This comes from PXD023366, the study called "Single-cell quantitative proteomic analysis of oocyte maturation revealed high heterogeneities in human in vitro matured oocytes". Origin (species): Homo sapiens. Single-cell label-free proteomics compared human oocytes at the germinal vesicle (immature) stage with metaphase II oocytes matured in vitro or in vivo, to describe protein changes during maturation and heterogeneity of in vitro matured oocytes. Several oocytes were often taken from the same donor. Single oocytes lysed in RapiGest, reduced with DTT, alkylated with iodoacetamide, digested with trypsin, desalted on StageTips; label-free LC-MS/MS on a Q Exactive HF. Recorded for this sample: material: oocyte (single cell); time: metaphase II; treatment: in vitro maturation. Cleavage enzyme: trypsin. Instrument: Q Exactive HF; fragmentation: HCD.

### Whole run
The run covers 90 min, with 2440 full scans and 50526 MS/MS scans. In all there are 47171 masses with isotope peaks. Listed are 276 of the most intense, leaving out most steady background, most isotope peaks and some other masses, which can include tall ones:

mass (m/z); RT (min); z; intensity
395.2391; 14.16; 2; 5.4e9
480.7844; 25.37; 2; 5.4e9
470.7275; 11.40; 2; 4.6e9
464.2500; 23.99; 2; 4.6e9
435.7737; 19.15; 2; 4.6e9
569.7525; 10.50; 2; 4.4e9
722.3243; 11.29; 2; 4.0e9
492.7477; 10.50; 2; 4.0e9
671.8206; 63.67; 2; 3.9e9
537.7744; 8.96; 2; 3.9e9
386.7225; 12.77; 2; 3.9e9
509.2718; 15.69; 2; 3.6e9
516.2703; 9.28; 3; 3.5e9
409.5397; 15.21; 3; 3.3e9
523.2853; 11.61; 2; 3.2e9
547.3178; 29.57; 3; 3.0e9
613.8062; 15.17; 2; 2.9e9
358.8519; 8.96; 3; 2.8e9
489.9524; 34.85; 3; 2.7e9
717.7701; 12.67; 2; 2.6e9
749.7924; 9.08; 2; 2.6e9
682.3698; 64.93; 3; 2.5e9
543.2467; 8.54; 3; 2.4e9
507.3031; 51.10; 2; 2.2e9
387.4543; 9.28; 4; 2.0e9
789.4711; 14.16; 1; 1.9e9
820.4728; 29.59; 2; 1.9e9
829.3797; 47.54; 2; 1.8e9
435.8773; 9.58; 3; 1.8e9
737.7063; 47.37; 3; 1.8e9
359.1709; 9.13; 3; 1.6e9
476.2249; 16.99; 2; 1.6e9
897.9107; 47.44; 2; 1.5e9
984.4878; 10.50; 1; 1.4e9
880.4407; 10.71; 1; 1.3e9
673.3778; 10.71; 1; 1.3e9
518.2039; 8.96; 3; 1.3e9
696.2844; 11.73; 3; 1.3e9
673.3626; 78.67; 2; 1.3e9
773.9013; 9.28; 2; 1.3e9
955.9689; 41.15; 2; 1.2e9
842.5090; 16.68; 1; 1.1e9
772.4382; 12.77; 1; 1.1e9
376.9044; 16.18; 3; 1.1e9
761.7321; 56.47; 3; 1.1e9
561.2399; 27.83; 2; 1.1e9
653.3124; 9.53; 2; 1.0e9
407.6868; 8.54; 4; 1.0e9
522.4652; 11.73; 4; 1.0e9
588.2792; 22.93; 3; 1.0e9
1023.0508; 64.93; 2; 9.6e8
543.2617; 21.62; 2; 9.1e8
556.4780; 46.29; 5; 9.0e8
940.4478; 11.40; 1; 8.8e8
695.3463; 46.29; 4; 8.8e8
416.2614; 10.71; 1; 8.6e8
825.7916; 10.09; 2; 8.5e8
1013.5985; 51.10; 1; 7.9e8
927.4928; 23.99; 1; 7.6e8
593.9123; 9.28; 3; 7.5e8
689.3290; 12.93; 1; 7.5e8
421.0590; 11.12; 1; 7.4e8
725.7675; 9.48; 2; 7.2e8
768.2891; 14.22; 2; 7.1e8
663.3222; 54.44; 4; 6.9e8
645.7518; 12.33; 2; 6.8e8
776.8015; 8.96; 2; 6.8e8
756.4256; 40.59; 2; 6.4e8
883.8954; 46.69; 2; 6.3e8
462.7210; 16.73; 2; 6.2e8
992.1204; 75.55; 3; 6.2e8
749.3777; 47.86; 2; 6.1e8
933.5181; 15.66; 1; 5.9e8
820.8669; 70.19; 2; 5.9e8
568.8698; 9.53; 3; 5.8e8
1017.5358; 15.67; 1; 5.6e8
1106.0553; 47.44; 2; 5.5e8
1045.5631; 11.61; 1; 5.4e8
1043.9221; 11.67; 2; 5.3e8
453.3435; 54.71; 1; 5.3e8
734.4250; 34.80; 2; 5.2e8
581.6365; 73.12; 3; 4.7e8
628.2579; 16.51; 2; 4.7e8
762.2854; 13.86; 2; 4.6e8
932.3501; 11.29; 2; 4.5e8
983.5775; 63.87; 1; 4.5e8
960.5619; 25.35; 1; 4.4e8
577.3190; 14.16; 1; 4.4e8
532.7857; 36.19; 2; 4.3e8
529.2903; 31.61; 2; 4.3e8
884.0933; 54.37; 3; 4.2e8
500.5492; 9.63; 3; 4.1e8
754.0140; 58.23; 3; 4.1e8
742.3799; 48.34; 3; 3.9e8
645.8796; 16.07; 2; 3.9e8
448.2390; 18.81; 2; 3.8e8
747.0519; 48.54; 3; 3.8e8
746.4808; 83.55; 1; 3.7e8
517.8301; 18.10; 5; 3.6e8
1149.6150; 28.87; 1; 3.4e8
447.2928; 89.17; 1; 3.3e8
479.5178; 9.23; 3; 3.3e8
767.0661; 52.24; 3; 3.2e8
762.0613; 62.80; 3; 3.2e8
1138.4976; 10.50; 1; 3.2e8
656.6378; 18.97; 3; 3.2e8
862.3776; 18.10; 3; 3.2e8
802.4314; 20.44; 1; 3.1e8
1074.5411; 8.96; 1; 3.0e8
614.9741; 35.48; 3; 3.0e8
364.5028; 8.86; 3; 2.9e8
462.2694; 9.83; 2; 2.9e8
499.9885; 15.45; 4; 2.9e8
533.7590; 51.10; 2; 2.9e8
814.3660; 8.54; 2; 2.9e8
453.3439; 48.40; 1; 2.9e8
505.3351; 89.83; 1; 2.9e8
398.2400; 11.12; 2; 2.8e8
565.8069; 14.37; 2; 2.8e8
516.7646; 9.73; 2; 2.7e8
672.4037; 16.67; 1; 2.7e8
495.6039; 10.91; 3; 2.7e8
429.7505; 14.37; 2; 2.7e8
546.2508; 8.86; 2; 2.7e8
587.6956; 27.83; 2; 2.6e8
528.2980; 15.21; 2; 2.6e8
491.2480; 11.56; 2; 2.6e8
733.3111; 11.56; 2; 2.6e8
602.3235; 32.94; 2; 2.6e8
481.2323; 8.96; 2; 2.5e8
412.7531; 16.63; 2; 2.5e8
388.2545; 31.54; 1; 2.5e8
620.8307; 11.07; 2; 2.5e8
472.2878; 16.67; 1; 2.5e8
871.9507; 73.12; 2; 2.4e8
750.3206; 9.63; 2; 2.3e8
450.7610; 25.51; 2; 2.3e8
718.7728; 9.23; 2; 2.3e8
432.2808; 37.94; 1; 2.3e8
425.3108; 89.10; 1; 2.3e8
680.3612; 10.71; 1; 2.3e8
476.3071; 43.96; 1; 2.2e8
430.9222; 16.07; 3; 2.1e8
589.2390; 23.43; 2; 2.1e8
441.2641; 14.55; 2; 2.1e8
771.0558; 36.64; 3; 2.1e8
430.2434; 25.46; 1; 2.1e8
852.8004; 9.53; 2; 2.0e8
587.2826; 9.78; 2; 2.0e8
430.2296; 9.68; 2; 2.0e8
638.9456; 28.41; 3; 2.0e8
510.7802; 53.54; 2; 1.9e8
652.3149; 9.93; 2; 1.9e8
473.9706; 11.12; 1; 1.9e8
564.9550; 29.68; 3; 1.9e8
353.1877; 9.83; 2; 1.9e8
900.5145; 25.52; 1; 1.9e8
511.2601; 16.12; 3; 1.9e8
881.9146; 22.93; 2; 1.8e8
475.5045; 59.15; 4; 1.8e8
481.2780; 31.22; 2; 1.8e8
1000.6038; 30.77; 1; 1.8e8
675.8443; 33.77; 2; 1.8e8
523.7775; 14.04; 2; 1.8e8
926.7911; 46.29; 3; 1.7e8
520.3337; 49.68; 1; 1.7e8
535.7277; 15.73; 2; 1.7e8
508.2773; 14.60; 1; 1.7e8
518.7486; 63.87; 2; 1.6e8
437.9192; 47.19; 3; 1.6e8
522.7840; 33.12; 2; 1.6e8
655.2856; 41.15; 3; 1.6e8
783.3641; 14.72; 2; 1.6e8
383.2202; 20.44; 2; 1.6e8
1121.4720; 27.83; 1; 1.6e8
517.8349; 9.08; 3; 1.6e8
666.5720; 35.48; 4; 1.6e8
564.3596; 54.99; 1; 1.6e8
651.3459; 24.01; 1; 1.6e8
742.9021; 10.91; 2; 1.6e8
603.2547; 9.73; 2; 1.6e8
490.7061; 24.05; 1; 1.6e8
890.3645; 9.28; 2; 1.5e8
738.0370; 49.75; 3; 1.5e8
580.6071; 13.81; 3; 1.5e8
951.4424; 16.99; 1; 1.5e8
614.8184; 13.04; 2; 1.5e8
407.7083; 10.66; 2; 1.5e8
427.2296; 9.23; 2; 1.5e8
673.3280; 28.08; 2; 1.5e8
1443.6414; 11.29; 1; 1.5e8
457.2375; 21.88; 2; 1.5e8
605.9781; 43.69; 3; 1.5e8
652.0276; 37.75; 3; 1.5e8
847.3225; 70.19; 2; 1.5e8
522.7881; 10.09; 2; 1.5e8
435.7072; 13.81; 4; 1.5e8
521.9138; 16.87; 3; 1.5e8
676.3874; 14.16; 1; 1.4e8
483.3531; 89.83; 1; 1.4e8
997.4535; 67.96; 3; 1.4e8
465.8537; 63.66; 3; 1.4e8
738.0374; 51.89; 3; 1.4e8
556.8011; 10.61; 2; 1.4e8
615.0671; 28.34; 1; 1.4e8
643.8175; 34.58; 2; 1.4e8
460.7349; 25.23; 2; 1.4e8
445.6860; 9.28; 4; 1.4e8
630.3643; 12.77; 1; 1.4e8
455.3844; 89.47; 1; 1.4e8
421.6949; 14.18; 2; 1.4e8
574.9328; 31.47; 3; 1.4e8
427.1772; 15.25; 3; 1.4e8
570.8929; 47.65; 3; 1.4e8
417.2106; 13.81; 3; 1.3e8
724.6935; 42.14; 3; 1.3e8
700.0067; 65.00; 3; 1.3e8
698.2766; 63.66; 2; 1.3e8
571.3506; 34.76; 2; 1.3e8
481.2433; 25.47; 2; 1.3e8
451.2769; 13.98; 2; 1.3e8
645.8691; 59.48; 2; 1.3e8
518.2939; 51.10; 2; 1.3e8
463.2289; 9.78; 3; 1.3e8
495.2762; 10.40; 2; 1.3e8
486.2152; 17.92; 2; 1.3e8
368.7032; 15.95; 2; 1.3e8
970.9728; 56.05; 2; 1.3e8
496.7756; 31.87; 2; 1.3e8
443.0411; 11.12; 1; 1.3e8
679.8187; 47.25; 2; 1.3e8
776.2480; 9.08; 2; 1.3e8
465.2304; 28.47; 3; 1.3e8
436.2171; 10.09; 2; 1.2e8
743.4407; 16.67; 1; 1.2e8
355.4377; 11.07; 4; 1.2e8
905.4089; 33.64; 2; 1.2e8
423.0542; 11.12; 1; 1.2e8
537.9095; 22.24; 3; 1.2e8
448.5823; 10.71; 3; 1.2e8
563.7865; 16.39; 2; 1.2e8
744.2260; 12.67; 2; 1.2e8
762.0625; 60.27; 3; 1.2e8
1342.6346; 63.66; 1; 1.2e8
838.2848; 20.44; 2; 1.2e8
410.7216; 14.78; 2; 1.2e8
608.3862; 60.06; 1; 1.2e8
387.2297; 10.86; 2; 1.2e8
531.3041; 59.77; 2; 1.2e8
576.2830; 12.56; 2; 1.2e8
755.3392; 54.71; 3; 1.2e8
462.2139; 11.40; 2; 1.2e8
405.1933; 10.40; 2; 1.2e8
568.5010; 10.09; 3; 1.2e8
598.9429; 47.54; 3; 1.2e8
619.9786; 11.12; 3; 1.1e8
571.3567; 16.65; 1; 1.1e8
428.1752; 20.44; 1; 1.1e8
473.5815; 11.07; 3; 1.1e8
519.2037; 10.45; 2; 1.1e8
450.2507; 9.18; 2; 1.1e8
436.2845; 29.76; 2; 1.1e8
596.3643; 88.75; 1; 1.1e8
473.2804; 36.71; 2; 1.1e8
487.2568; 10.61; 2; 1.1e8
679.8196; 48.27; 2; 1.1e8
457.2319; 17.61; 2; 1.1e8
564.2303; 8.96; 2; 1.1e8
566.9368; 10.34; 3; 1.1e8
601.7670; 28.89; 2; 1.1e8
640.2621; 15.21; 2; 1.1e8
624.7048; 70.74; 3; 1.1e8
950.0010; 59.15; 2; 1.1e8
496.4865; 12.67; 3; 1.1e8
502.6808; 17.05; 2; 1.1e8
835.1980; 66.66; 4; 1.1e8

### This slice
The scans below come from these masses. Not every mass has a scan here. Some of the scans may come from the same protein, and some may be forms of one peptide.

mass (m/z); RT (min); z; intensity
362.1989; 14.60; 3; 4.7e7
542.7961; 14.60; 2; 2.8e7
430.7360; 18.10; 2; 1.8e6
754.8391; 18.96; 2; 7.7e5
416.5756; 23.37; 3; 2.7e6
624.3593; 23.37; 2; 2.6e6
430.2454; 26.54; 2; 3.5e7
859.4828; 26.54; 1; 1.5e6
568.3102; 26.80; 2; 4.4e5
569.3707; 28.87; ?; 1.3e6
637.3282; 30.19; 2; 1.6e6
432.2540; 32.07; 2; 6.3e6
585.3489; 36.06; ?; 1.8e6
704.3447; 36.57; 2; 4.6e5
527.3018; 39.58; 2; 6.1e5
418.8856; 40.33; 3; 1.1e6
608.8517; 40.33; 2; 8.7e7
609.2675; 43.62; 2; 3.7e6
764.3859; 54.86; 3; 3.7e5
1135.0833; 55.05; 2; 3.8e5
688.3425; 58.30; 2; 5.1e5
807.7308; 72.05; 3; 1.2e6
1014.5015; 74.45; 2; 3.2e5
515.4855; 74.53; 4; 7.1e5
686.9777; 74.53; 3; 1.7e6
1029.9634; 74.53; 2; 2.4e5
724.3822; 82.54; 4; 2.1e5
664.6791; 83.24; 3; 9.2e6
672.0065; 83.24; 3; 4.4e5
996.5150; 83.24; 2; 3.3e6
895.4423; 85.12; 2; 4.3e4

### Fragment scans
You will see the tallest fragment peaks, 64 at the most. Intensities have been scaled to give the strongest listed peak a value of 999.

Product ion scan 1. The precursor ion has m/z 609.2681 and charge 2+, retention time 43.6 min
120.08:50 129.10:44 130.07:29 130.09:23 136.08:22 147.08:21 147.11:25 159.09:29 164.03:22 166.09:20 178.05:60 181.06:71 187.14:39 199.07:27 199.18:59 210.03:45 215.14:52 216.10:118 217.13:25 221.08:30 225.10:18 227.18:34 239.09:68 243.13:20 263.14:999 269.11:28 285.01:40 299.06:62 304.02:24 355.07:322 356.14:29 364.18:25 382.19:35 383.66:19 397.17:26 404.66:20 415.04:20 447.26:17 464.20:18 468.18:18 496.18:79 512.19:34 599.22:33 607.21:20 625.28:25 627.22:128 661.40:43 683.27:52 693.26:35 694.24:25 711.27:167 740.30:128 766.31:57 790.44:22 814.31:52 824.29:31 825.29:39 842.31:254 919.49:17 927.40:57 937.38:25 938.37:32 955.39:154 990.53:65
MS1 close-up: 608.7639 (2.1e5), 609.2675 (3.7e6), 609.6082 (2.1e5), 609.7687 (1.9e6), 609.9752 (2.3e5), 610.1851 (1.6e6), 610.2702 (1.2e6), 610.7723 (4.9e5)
Fragment ions: y2 at 263.14 | b7 at 842.31 | b6 at 711.27 | b8 at 955.39 | b2 at 216.10 | DDQH internal at 496.18 | a8 at 927.40 | a6 at 683.27 | a7 at 814.31 | imm F at 120.08 | b7-NH3 at 825.29 | b6-H2O at 693.26 | HML internal at 382.19 | DQHM internal at 512.19 | b8-NH3 at 938.37 | b6(2+) at 356.14 | HM internal at 269.11 | b2-NH3 at 199.07 | QHM internal at 397.17 | b8-H2O at 937.38 | b6-NH3 at 694.24 | y1 at 166.09
Peptide matches:
1) SQDDQHMLPF [0.98]

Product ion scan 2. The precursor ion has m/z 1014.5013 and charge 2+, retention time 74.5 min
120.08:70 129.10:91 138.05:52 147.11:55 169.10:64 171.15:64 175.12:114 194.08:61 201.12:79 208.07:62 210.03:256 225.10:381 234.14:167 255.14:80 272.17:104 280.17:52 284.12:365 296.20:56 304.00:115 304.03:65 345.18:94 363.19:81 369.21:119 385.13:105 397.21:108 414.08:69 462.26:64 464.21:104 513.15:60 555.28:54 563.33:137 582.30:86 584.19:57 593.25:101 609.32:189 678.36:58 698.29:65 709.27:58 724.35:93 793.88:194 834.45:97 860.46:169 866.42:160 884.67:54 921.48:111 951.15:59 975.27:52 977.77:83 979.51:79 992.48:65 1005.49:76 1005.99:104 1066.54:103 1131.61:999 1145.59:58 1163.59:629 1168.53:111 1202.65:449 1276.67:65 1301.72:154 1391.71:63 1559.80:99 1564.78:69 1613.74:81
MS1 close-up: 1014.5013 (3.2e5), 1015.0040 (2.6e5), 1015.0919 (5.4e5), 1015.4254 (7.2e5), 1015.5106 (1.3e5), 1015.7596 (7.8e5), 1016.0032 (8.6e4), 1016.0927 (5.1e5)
Fragment ions: y8 at 860.46 | y1 at 175.12 | b10 at 1168.53 | y2 at 272.17 | parent-NH3(2+) at 1005.99 | b5 at 464.21 | b6 at 593.25 | y2-NH3 at 255.14 | parent-H2O(2+) at 1005.49 | imm F at 120.08 | y13 at 1564.78 | a2 at 171.15
Peptide matches:
1) VVAGDEWLFEGPGTYIPR and a sodium ion in place of a proton (+21.982 Da), position not fixed by the fragments [0.40]

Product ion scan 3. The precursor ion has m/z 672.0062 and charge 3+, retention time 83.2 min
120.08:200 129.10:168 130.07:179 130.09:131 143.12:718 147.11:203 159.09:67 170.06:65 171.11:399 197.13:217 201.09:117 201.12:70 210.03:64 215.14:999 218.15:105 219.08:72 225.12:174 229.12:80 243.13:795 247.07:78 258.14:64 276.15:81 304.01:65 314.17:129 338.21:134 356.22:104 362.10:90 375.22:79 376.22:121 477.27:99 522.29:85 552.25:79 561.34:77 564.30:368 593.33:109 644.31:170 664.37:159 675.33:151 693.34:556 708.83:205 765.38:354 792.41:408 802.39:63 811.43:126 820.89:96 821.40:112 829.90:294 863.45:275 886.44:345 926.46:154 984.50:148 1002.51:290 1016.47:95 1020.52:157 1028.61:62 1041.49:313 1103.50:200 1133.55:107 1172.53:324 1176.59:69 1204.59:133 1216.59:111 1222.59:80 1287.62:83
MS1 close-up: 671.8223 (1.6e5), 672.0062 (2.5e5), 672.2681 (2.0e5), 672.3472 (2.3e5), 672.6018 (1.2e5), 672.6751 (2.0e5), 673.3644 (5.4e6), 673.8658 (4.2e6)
Fragment ions: none made
Peptide matches: no peptide assigned

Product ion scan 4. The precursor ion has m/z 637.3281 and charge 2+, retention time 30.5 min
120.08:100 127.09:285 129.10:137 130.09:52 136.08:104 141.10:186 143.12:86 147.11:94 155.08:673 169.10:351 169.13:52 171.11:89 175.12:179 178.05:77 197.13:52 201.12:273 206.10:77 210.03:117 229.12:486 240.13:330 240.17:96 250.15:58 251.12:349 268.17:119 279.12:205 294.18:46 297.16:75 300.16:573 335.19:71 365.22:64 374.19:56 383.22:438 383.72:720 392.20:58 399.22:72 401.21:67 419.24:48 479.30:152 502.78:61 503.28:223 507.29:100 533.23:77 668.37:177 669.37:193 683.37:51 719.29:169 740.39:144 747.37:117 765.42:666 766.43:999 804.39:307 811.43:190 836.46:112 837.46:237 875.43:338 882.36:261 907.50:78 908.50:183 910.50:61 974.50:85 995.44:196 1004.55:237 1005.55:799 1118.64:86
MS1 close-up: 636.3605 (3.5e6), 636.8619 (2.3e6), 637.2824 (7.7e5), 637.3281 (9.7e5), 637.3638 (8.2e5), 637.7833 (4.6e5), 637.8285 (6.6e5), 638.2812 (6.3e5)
Fragment ions: b3 at 300.16 | b2 at 229.12 | y8 at 875.43 | y7 at 804.39 | a2 at 201.12 | y8-CH4SO at 811.43 | y7-CH4SO at 740.39 | y1-H2O at 129.10 | y6 at 747.37 | y1 at 147.11 | y9 at 974.50 | b4 at 399.22 | y9-CH4SO at 910.50 | y6(2+) at 374.19 | y1-NH3 at 130.09 | y6-CH4SO at 683.37
Peptide matches:
1) DLAVAGPEM[+15.9949]QVK [0.99]

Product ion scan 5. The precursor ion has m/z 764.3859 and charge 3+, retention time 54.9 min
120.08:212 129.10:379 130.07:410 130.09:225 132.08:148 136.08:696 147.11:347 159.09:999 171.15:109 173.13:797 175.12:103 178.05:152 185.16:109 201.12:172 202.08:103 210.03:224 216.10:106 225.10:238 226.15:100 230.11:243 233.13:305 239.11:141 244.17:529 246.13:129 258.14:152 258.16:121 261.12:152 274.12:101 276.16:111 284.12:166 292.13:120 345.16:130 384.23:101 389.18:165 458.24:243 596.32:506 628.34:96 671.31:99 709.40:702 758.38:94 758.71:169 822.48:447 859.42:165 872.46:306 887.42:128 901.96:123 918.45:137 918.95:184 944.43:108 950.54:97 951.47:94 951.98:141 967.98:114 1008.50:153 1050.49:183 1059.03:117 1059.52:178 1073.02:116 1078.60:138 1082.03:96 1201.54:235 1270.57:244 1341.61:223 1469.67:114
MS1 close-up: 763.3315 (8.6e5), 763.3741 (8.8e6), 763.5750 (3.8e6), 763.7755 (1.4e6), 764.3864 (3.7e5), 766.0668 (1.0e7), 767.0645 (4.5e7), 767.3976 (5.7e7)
Fragment ions: none made
Peptide matches: unassigned

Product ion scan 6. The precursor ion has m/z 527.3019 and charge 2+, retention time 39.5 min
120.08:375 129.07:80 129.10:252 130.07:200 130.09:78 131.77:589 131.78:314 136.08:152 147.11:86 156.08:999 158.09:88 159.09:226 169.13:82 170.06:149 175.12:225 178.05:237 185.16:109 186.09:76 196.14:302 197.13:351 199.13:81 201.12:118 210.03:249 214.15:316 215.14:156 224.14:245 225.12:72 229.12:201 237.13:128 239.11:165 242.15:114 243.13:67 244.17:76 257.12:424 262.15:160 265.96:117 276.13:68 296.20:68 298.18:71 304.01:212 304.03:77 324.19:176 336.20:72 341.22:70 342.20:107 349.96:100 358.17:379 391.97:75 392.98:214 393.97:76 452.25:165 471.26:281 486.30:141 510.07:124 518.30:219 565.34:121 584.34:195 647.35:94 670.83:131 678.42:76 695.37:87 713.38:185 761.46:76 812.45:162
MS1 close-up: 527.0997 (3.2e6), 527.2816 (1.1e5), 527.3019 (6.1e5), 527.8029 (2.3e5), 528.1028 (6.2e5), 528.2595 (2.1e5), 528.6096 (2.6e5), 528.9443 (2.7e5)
Fragment ions: y1 at 156.08 | y2 at 257.12 | y3 at 358.17 | a2 at 214.15 | y4 at 471.26 | b2-H2O at 224.14 | parent-H2O(2+) at 518.30 | y5 at 584.34 | y6 at 713.38 | b3-NH3 at 324.19 | y2-H2O at 239.11 | b4-H2O at 452.25 | y7 at 812.45 | b5-H2O at 565.34 | b2 at 242.15 | LVE internal at 342.20 | y6-H2O at 695.37 | b6-H2O at 678.42 | b2-NH3 at 225.12 | b3 at 341.22
Peptide matches:
1) QLVEILTTH [0.99]

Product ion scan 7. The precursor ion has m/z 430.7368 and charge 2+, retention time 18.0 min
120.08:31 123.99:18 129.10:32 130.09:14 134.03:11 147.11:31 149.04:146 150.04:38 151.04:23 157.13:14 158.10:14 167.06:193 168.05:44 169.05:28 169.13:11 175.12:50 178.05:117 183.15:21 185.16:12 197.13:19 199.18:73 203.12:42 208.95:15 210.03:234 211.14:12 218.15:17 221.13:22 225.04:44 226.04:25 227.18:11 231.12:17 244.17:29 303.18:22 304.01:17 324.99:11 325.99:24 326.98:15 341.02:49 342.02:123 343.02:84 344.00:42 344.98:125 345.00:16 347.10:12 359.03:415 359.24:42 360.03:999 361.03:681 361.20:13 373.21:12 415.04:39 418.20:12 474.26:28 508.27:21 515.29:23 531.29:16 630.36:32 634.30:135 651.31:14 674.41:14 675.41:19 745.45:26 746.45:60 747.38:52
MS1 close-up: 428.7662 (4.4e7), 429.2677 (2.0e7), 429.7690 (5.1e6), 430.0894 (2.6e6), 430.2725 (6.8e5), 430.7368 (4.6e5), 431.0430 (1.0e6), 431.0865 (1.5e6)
Fragment ions: y5 at 634.30 | a2 at 199.18 | y6 at 747.38 | y1 at 175.12 | y3 at 359.24 | y4 at 474.26 | b2 at 227.18
Peptide matches:
1) ILC[+57.0215]DALR [0.90]

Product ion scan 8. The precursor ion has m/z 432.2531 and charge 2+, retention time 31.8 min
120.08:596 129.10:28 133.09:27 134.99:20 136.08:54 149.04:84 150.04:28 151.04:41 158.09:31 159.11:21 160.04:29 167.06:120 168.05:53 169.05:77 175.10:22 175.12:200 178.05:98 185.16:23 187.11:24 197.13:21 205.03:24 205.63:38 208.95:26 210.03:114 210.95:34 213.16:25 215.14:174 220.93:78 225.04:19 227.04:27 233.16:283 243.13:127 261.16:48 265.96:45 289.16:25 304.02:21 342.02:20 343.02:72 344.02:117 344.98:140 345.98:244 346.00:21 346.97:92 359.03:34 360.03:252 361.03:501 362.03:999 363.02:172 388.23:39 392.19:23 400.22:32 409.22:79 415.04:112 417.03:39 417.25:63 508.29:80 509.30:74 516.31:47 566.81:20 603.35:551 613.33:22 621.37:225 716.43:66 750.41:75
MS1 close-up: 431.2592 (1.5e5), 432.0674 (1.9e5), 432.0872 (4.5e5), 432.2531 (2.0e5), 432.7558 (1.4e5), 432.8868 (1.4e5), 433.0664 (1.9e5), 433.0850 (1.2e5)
Fragment ions: y5 at 621.37 | y1 at 175.12 | a2 at 215.14 | b2 at 243.13 | y4 at 508.29 | y3 at 409.22 | y6 at 750.41 | imm Y at 136.08 | y1-NH3 at 158.09 | y3-NH3 at 392.19
Peptide matches:
1) LELVYAR [0.90]
Likely also present: FLSVLER (2+), giving b2 at 261.16 | y3 at 417.25 | y4 at 516.31 | y5 at 603.35 | y6 at 716.43

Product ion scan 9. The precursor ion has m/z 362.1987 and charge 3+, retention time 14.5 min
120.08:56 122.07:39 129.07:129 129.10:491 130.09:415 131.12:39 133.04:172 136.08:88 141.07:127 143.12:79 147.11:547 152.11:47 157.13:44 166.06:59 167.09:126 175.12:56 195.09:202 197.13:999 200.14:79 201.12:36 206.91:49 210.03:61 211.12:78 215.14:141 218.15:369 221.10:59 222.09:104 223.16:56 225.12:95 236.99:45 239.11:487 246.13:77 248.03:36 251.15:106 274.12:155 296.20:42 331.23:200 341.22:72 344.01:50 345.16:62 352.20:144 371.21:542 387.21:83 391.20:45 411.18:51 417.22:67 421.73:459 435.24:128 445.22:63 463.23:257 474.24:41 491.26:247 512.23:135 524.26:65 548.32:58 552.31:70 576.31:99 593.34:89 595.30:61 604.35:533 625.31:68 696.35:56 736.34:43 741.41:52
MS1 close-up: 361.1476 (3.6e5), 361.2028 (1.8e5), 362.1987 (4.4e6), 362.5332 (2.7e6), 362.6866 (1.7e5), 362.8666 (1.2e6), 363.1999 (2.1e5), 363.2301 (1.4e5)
Fragment ions: y1 at 147.11 | y6(2+) at 371.21 | y5 at 604.35 | y1-H2O at 129.10 | TH internal at 239.11 | y7(2+) at 421.73 | y1-NH3 at 130.09 | y2 at 218.15 | b4-H2O at 463.23 | y4 at 491.26 | y3 at 331.23 | imm C(cam) at 133.04 | LC[+57.0215] internal at 274.12 | LTH internal at 352.20 | a2 at 215.14 | THLC[+57.0215] internal at 512.23 | HL internal at 251.15 | b5-H2O at 576.31 | b2-H2O at 225.12 | LC[+57.0215]L internal at 387.21 | y2-H2O at 200.14 | TH-CO internal at 211.12 | LC[+57.0215]-CO internal at 246.13 | HLC[+57.0215]L internal at 524.26 | C[+57.0215]LA internal at 345.16 | TH-H2O internal at 221.10 | HL-CO internal at 223.16 | y6 at 741.41 | HLC[+57.0215] internal at 411.18 | b6-H2O at 736.34 | y4-NH3 at 474.24 | y2-NH3 at 201.12
Peptide matches:
1) ELTHLC[+57.0215]LAK [0.99]

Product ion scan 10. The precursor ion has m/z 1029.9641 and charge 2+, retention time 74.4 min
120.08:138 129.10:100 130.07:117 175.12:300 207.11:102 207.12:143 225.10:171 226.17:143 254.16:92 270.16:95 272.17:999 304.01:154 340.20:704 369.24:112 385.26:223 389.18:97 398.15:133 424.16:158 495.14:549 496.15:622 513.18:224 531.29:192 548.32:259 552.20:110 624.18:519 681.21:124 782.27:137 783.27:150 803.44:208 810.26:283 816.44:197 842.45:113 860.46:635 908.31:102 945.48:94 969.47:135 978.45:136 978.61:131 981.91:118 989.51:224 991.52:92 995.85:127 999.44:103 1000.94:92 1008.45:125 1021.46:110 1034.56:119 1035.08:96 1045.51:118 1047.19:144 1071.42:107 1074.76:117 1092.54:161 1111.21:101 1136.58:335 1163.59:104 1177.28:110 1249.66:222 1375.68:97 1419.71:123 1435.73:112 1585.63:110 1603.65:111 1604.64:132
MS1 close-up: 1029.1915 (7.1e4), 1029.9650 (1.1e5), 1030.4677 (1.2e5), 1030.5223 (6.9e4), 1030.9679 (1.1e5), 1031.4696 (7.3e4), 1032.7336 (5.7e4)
Fragment ions: y2 at 272.17 | y8 at 860.46 | b5 at 495.14 | b6 at 624.18 | y10 at 1136.58 | y1 at 175.12 | b7 at 810.26 | y4 at 548.32 | y9 at 989.51 | y3 at 385.26 | y11 at 1249.66 | y7 at 803.44 | y4-NH3 at 531.29 | imm F at 120.08 | a7 at 782.27 | y8-H2O at 842.45 | y12 at 1435.73 | y2-H2O at 254.16
Peptide matches:
1) VVAGDEWLFEGPGTYIPR, carrying an iron(III) ion in place of three protons (+52.911 Da) at an undetermined site [0.90]

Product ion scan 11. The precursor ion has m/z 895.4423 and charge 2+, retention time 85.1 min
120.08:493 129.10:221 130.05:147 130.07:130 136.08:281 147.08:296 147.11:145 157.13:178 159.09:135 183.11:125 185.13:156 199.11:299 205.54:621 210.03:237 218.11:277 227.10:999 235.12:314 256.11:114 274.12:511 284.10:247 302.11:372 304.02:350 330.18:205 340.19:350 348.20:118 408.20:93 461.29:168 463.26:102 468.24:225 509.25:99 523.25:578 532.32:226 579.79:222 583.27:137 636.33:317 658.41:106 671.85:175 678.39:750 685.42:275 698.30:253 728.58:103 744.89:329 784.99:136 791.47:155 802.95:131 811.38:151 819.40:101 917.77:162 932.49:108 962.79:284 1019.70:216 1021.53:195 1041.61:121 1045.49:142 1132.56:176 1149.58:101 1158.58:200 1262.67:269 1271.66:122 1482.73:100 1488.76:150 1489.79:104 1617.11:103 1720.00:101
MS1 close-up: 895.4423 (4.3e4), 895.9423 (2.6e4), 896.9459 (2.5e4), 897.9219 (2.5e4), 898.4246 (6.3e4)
Fragment ions: y6 at 678.39 | a2 at 274.12 | b2 at 302.11 | PEL internal at 340.19 | y13(2+) at 744.89 | y1 at 147.08 | y2 at 218.11 | y11 at 1262.67 | PELQDD internal at 698.30 | b2-H2O at 284.10 | PHILA internal at 532.32 | PELQ internal at 468.24 | y9 at 1021.53 | y10-NH3 at 1132.56 | IPHI internal at 461.29 | y7 at 791.47 | y13 at 1488.76 | y1-NH3 at 130.05 | PELQD internal at 583.27 | imm W at 159.09 | IPH internal at 348.20 | y10 at 1149.58
Peptide matches:
1) DWPELQDDIPHILAQ [0.99]

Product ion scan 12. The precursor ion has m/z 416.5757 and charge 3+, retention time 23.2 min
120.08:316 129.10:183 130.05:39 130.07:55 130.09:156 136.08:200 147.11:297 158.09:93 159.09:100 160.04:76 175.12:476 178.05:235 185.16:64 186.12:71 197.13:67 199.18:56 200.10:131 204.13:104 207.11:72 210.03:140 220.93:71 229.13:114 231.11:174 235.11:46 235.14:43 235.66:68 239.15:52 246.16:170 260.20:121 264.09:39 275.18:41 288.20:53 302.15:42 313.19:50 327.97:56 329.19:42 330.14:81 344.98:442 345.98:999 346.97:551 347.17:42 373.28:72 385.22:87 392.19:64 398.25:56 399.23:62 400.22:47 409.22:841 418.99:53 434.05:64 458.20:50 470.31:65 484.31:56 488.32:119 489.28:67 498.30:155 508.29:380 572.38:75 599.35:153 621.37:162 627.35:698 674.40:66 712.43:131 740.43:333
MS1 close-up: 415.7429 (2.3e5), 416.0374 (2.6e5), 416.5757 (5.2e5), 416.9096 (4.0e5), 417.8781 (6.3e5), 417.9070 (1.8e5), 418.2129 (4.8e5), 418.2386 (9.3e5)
Relative to scan 8, this peptide measures about 384.21 Da heavier. Shared peaks include scan 8's y1, y3, y4 and y5. Moved by the same mass: scan 8's b2 to 627.35 (b5 here).
Fragment ions: y3 at 409.22 | b5 at 627.35 | y1 at 175.12 | y4 at 508.29 | b6 at 740.43 | b2-NH3(2+) at 120.08 | imm Y at 136.08 | y2 at 246.16 | y5 at 621.37 | b4 at 498.30 | a5 at 599.35 | a6 at 712.43 | y2-NH3 at 229.13 | y1-NH3 at 158.09 | b3 at 385.22 | YA-CO internal at 207.11 | a4 at 470.31 | y3-NH3 at 392.19 | REL internal at 399.23 | b2-NH3 at 239.15 | YA internal at 235.11
Peptide matches:
1) VRELELVYAR [0.99]

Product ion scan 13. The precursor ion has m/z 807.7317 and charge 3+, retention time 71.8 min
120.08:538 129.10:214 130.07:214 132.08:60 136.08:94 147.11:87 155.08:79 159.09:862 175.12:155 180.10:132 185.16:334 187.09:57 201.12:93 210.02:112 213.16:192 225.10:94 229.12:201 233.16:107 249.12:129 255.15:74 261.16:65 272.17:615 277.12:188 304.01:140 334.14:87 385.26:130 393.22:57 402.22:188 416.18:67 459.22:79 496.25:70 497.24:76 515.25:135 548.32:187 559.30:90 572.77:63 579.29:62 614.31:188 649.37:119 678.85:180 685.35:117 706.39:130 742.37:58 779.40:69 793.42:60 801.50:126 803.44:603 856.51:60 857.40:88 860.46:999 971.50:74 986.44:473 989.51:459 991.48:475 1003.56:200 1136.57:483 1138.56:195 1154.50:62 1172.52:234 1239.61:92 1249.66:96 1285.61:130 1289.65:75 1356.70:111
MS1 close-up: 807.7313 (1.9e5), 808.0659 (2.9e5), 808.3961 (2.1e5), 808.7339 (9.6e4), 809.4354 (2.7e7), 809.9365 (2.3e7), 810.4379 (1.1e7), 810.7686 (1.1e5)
Against scan 10, this peptide measures about 362.26 Da heavier. Recurring here: that scan's y2, y3, y4, y7, y8, y9, y10 and y11. Moved by the same mass: that scan's b5 to 857.40 (b9 here), b6 to 986.44 (b10 here), b7 to 1172.52 (b11 here).
Fragment ions: y8 at 860.46 | imm W at 159.09 | y2 at 272.17 | y7 at 803.44 | imm F at 120.08 | y10 at 1136.57 | b10 at 986.44 | y9 at 989.51 | b11 at 1172.52 | b6 at 614.31 | FE internal at 277.12 | y7(2+) at 402.22 | y4 at 548.32 | y1 at 175.12 | b5 at 515.25 | b12 at 1285.61 | y6 at 706.39 | y3 at 385.26 | b5-H2O(2+) at 249.12 | y5 at 649.37 | b7 at 685.35 | LF-CO internal at 233.16 | y11 at 1249.66 | imm Y at 136.08 | b9 at 857.40 | FEG internal at 334.14 | GP internal at 155.08 | b5-H2O at 497.24 | y2-NH3 at 255.15 | y9-H2O at 971.50 | b4 at 416.18 | LF internal at 261.16 | b11-H2O at 1154.50 | b8 at 742.37 | y7-H2O(2+) at 393.22
Peptide matches:
1) DGDKVVAGDEWLFEGPGTYIPR [0.99]

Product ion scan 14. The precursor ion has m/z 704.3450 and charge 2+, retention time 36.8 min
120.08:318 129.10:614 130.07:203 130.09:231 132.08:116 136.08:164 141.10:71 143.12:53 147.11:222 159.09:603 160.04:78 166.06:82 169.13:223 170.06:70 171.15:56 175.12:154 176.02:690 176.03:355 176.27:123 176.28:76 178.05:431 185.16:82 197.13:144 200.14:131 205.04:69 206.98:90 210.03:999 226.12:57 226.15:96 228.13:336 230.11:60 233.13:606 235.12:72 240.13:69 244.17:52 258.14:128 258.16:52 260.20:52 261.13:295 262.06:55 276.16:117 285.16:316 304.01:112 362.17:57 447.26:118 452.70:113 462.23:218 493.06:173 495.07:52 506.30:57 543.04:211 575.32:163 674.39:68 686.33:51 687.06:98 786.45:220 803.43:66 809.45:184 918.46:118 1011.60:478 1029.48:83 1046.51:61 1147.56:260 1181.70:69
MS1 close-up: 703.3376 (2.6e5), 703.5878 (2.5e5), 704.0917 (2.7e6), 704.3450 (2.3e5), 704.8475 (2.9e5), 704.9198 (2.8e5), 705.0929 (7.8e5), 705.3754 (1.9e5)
Fragment ions: y1-H2O at 129.10 | a2 at 233.13 | imm W at 159.09 | b2 at 261.13 | y9 at 1147.56 | y1-NH3 at 130.09 | y1 at 147.11 | y3 at 462.23 | y4 at 575.32 | b2-CH4SO at 197.13 | y2-H2O at 258.14 | y7 at 918.46 | y2 at 276.16 | y8-NH3 at 1029.48 | y5 at 674.39 | y6 at 803.43 | y8 at 1046.51 | b3 at 362.17
Peptide matches:
1) M[+15.9949]LTQDEVLWEK [0.99]

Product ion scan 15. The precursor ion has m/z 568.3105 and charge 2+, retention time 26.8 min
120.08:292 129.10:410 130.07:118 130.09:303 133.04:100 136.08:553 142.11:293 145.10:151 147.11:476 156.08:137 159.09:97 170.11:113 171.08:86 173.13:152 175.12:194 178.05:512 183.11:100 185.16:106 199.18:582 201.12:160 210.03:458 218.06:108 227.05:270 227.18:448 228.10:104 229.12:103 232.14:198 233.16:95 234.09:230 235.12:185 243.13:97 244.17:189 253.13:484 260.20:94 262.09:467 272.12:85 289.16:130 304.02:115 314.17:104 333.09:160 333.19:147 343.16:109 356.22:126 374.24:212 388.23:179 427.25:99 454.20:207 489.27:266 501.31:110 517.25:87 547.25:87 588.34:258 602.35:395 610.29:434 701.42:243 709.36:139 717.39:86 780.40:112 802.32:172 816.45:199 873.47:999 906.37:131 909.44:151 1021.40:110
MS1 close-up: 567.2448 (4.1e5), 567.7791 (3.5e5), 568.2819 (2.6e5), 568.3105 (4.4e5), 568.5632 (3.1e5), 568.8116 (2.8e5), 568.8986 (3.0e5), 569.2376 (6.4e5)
Fragment ions: a2 at 199.18 | y2 at 253.13 | b2 at 227.18 | y6 at 610.29 | y4 at 454.20 | y2-H2O at 235.12 | y9 at 909.44 | y7 at 709.36 | y1 at 156.08 | b3 at 356.22 | y8 at 780.40 | LEA internal at 314.17 | b4 at 427.25
Peptide matches:
1) LLEAVGVSNPH [0.99]

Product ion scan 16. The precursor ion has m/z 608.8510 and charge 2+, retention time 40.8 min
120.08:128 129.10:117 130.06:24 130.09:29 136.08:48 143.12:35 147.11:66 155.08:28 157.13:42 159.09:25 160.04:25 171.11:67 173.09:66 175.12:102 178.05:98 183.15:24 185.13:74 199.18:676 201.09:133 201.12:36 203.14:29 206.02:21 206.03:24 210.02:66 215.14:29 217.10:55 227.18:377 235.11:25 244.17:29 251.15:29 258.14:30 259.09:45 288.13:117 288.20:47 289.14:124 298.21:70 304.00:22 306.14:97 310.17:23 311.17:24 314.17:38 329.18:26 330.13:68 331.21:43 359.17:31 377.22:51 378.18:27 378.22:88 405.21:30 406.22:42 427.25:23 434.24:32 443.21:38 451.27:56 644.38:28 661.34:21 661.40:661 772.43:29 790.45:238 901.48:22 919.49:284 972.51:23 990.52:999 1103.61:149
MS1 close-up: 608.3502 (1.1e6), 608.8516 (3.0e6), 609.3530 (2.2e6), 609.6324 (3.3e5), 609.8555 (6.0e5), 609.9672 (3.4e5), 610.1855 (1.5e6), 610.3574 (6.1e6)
Fragment ions: y8 at 990.52 | a2 at 199.18 | y5 at 661.40 | b2 at 227.18 | y7 at 919.49 | y6 at 790.45 | y9 at 1103.61 | AE internal at 201.09 | y1 at 175.12 | LA internal at 185.13 | b3 at 298.21 | AEE internal at 330.13 | AE-CO internal at 173.09 | y3 at 451.27 | imm Y at 136.08 | y2 at 288.20 | EE internal at 259.09 | y5(2+) at 331.21 | LA-CO internal at 157.13 | LAE internal at 314.17 | LAEE internal at 443.21 | y3-NH3 at 434.24 | y6-H2O at 772.43 | y5-NH3 at 644.38 | y8-H2O at 972.51 | b4 at 427.25 | y7-H2O at 901.48
Peptide matches:
1) ILAEEPIYIR [0.99]

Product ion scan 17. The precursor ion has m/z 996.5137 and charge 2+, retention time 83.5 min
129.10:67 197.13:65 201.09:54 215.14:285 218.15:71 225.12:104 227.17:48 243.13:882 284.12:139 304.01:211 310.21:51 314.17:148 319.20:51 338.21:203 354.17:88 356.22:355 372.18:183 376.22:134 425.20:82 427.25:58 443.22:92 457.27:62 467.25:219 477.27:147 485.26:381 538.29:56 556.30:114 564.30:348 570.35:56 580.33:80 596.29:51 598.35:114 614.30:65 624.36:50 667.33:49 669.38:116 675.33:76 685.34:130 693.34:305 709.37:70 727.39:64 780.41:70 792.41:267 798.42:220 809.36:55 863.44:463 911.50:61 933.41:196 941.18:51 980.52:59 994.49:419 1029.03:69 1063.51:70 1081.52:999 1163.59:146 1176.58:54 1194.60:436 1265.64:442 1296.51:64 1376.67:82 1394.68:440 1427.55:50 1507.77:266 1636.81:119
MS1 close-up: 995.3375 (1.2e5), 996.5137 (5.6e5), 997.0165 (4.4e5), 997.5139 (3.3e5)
Fragment ions: y11 at 1081.52 | b2 at 243.13 | y9 at 863.44 | y13 at 1265.64 | y14 at 1394.68 | y12 at 1194.60 | y10 at 994.49 | b4 at 485.26 | b3 at 356.22 | y6 at 564.30 | y7 at 693.34 | a2 at 215.14 | y8 at 792.41 | y15 at 1507.77 | b7 at 798.42 | b4-H2O at 467.25 | b3-H2O at 338.21 | ELE internal at 372.18 | LEA internal at 314.17 | y5 at 477.27 | y4 at 376.22 | y16 at 1636.81 | b5 at 598.35 | b2-H2O at 225.12 | ELEA internal at 443.22 | ELE-H2O internal at 354.17 | y14-H2O at 1376.67 | b5-H2O at 580.33 | y7-H2O at 675.33 | y2 at 218.15 | b7-H2O at 780.41 | b6-H2O at 709.37 | y11-H2O at 1063.51 | y1-H2O at 129.10 | b6 at 727.39 | a4 at 457.27 | b8 at 911.50 | b9-H2O at 980.52 | LEAL internal at 427.25 | a5 at 570.35 | y12-H2O at 1176.58 | EA internal at 201.09 | y3 at 319.20 | LL internal at 227.17
Peptide matches:
1) ELLELEALSMAVESTGTAK [0.99]

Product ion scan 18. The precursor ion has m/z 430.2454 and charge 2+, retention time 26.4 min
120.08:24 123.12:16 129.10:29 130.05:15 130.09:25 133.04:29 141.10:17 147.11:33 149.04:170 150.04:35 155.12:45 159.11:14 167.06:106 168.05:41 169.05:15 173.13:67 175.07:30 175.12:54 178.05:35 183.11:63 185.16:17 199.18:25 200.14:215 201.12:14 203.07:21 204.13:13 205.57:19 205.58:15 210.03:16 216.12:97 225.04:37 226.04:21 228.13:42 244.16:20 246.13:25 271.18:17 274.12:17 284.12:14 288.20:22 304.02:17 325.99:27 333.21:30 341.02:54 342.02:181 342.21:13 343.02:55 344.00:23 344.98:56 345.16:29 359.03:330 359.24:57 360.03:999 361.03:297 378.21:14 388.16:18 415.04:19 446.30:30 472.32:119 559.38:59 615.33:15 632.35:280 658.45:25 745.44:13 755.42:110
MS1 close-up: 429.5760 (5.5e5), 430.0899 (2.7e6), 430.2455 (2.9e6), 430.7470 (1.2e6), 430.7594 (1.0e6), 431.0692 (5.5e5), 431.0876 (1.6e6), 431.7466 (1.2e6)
Fragment ions: y5 at 632.35 | a2 at 200.14 | y4 at 472.32 | y3 at 359.24 | y1 at 175.12 | b2 at 228.13 | imm C(cam) at 133.04 | y2 at 288.20 | b3 at 388.16 | y2-NH3 at 271.18 | y5-NH3 at 615.33 | y3-NH3 at 342.21 | y6 at 745.44
Peptide matches:
1) NLC[+57.0215]LALR [0.99]
Likely also present: DSVILSVK (2+), giving y1 at 147.11 | b2 at 203.07 | y3 at 333.21 | y4 at 446.30 | y5 at 559.38 | y6 at 658.45

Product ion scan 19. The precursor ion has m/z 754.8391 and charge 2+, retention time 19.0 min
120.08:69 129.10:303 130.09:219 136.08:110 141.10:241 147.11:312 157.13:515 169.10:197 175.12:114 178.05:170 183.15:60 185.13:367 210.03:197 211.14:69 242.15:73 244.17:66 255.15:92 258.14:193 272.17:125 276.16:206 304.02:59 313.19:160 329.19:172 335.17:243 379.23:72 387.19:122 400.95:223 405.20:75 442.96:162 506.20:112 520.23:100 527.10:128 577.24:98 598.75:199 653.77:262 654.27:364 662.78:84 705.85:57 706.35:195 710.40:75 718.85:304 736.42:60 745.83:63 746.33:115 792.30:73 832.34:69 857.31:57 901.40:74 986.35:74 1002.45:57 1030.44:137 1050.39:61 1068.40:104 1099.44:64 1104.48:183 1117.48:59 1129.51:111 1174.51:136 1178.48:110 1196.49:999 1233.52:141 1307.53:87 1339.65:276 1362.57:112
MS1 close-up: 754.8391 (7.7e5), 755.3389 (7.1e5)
Fragment ions: y10 at 1196.49 | a2 at 157.13 | b2 at 185.13 | y11-NH3(2+) at 654.27 | y1 at 147.11 | y1-H2O at 129.10 | y11-H2O(2+) at 653.77 | y1-NH3 at 130.09 | y2 at 276.16 | y10(2+) at 598.75 | y2-H2O at 258.14 | b10 at 1104.48 | b3 at 313.19 | b11 at 1233.52 | y3-H2O at 387.19 | parent-NH3(2+) at 746.33 | b12 at 1362.57 | y10-H2O at 1178.48 | y4 at 520.23 | y11-NH3 at 1307.53 | y11(2+) at 662.78 | y3 at 405.20 | y8 at 986.35 | LQ internal at 242.15 | PL internal at 211.14 | y9 at 1099.44 | parent-H2O(2+) at 745.83 | PL-CO internal at 183.15
Peptide matches:
1) ALQPLEEGEDEEK + a sodium ion in place of a proton (+21.982 Da) (site open) [0.90]

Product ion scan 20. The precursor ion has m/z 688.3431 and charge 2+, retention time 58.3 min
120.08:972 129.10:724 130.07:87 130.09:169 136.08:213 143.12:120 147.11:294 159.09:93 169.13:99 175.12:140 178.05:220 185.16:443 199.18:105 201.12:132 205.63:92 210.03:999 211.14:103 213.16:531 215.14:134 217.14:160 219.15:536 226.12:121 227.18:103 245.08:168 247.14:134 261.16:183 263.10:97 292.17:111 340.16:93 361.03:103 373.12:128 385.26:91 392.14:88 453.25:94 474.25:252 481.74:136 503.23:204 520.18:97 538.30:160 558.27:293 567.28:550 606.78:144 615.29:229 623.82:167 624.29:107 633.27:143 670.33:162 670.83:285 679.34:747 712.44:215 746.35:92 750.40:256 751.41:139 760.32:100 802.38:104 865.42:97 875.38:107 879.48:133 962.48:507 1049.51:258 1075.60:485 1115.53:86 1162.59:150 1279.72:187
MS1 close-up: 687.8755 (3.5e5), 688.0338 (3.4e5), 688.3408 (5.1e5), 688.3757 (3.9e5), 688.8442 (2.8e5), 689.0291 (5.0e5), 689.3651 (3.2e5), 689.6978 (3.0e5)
Fragment ions: parent-H2O(2+) at 679.34 | y1-H2O at 129.10 | y10(2+) at 567.28 | y1 at 147.11 | y10-H2O(2+) at 558.27 | y2 at 261.16 | y1-NH3 at 130.09 | y11(2+) at 623.82 | a2 at 215.14 | b7 at 760.32 | b10 at 1115.53
Peptide matches:
1) ELPPGVEELLNK, carrying a calcium ion in place of two protons (+37.947 Da) at an undetermined site [0.40]

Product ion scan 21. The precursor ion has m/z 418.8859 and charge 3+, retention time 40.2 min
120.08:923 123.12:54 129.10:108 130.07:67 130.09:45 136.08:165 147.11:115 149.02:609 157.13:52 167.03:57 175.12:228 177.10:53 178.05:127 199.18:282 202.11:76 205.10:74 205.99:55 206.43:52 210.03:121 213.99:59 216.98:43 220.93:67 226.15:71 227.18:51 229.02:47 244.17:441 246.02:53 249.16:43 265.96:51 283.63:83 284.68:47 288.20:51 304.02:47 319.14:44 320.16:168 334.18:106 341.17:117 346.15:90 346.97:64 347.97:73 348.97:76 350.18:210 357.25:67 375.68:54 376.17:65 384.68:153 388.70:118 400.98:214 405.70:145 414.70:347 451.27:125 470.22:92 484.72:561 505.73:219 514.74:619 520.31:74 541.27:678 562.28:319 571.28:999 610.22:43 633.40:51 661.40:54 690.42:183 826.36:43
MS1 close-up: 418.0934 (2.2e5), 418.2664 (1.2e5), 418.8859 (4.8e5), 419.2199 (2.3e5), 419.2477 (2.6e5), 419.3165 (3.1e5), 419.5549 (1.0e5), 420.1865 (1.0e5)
Against scan 16, this peptide measures about 37.95 Da heavier. Shared peaks include that scan's b2, y1, y2, y3 and y5.
Fragment ions: y9(2+) at 571.28 | y8(2+) at 514.74 | y6(2+) at 414.70 | y9-H2O(2+) at 562.28 | a2 at 199.18 | y1 at 175.12 | y8-H2O(2+) at 505.73 | imm Y at 136.08 | y6-H2O(2+) at 405.70 | y3 at 451.27 | y7-H2O(2+) at 470.22 | y5 at 661.40 | b2 at 227.18 | y2 at 288.20
Peptide matches:
1) ILAEEPIYIR and a calcium ion in place of two protons (+37.947 Da), position not fixed by the fragments [0.90]

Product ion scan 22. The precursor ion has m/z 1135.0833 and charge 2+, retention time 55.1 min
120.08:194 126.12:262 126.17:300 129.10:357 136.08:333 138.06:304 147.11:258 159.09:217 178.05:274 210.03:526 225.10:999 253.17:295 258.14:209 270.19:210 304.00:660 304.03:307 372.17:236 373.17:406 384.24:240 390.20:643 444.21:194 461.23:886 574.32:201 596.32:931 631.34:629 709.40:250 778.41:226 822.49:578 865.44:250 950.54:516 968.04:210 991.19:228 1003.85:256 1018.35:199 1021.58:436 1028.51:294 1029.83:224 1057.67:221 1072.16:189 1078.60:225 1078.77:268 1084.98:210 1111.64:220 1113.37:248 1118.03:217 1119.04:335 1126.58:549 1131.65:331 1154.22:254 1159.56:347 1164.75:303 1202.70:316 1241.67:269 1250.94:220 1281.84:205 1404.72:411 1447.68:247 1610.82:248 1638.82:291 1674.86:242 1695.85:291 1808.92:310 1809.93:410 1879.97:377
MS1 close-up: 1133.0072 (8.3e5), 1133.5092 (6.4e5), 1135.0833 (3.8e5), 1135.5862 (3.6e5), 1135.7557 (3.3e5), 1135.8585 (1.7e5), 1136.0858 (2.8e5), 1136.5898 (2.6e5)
Fragment ions: b5 at 596.32 | y4 at 461.23 | y3 at 390.20 | y6 at 631.34 | b7 at 822.49 | parent-NH3(2+) at 1126.58 | b8 at 950.54 | b9 at 1021.58 | b12 at 1404.72 | b16 isotope at 1809.93 | y3-NH3 at 373.17 | b17 at 1879.97 | y1-H2O at 129.10 | imm Y at 136.08 | b16 at 1808.92 | b2-NH3 at 253.17 | y9 at 1028.51 | b15 at 1695.85 | b14 at 1638.82 | b11 at 1241.67 | y1 at 147.11 | y8 at 865.44 | b6 at 709.40 | a14 at 1610.82 | y13 at 1447.68 | b3 at 384.24 | y7 at 778.41 | b10 at 1078.60 | b2 at 270.19 | y2-H2O at 258.14 | y5 at 574.32 | imm F at 120.08 | y4-NH3 at 444.21
Peptide matches:
1) LRNPDLIQAGYYSFGLANEK [0.99]

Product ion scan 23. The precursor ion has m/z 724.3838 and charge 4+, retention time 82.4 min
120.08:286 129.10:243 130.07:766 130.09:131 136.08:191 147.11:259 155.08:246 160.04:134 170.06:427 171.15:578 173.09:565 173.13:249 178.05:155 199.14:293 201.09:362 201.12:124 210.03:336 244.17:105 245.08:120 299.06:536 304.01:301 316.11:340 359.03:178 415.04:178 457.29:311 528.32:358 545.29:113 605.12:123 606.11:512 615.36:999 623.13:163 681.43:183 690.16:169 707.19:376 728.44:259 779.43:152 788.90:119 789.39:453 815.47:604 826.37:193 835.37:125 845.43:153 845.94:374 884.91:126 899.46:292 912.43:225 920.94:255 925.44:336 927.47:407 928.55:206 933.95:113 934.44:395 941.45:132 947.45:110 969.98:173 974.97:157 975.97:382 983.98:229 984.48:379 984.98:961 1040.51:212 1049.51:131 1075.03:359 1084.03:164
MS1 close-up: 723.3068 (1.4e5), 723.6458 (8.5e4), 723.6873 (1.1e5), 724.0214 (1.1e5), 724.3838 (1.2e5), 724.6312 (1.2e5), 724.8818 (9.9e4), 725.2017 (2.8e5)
Fragment ions: y6 at 615.36 | y8 at 815.47 | a2 at 171.15 | y5 at 528.32 | y4 at 457.29 | b2 at 199.14 | y25(3+) at 899.46 | imm F at 120.08 | y7 at 728.44 | y1 at 147.11 | y1-H2O at 129.10 | y9 at 928.55 | y1-NH3 at 130.09 | y2 at 244.17
Peptide matches:
1) VVFGPELVSLGPEEQFTVLSLSAGRPK, carrying a potassium ion in place of a proton (+37.956 Da) at an undetermined site [0.40]

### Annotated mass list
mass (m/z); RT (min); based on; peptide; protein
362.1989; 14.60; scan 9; ELTHLC[+57.0215]LAK; NLRP2
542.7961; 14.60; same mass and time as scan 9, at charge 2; ELTHLC[+57.0215]LAK; NLRP2
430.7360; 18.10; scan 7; ILC[+57.0215]DALR; NLRP14
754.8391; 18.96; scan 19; ALQPLEEGEDEEK, carrying a sodium ion in place of a proton (+21.982 Da) at an undetermined site; MVP
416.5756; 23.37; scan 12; VRELELVYAR; MVP
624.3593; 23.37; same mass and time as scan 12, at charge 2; VRELELVYAR; MVP
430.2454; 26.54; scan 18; NLC[+57.0215]LALR; NLRP2
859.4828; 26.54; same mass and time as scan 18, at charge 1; NLC[+57.0215]LALR; NLRP2
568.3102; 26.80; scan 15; LLEAVGVSNPH; NLRP14
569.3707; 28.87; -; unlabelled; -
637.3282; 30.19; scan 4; DLAVAGPEM[+15.9949]QVK; MVP
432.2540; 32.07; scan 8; LELVYAR; MVP
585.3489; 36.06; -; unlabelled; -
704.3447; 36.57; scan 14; M[+15.9949]LTQDEVLWEK; MVP
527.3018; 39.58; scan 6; QLVEILTTH; NLRP2
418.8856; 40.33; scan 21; ILAEEPIYIR + a calcium ion in place of two protons (+37.947 Da) (site open); NLRP2
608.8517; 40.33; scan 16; ILAEEPIYIR; NLRP2
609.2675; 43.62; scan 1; SQDDQHMLPF; NLRP2
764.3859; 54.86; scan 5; unlabelled; -
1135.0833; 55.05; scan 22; LRNPDLIQAGYYSFGLANEK; NLRP2
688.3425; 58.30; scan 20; ELPPGVEELLNK with a calcium ion in place of two protons (+37.947 Da); the site is not settled (only a guess); MVP, if the peptide is right
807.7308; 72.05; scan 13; DGDKVVAGDEWLFEGPGTYIPR; MVP
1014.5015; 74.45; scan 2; VVAGDEWLFEGPGTYIPR with a sodium ion in place of a proton (+21.982 Da); the site is not settled (only a guess); MVP, if the peptide is right
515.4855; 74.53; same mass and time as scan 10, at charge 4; VVAGDEWLFEGPGTYIPR with an iron(III) ion in place of three protons (+52.911 Da) (unlocalised); MVP
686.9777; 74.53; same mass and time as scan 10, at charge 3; VVAGDEWLFEGPGTYIPR with an iron(III) ion in place of three protons (+52.911 Da) (unlocalised); MVP
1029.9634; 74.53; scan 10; VVAGDEWLFEGPGTYIPR and an iron(III) ion in place of three protons (+52.911 Da), position not fixed by the fragments; MVP
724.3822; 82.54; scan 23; VVFGPELVSLGPEEQFTVLSLSAGRPK with a potassium ion in place of a proton (+37.956 Da); the site is not settled (only a guess); MVP, if the peptide is right
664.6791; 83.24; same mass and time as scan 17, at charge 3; ELLELEALSMAVESTGTAK; MVP
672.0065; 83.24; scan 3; unlabelled; -
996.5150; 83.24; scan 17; ELLELEALSMAVESTGTAK; MVP
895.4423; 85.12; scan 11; DWPELQDDIPHILAQ; NLRP2

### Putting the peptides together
- Scans 1, 6, 9, 11, 16, 18, 21 and 22: 7 peptides of NACHT, LRR and PYD domains-containing protein 2 (NLRP2, Q9NX02). These scans cover residues 54-62, 265-279, 346-355, 545-564, 678-687, 746-752 and 869-877 of its 1062 residues.
- Scans 4, 8, 10, 12, 13, 14, 17 and 19: 8 peptides of Major vault protein (MVP, Q14764). These scans cover residues 133-154, 336-348, 407-417, 705-723, 765-774 and 809-820 of its 893 residues. Scans 2, 20 and 23 may belong here too.
- Scans 7 and 15: 2 peptides of NACHT, LRR and PYD domains-containing protein 14 (NLRP14, Q86W24). These scans cover residues 976-982 and 1062-1072 of its 1093 residues.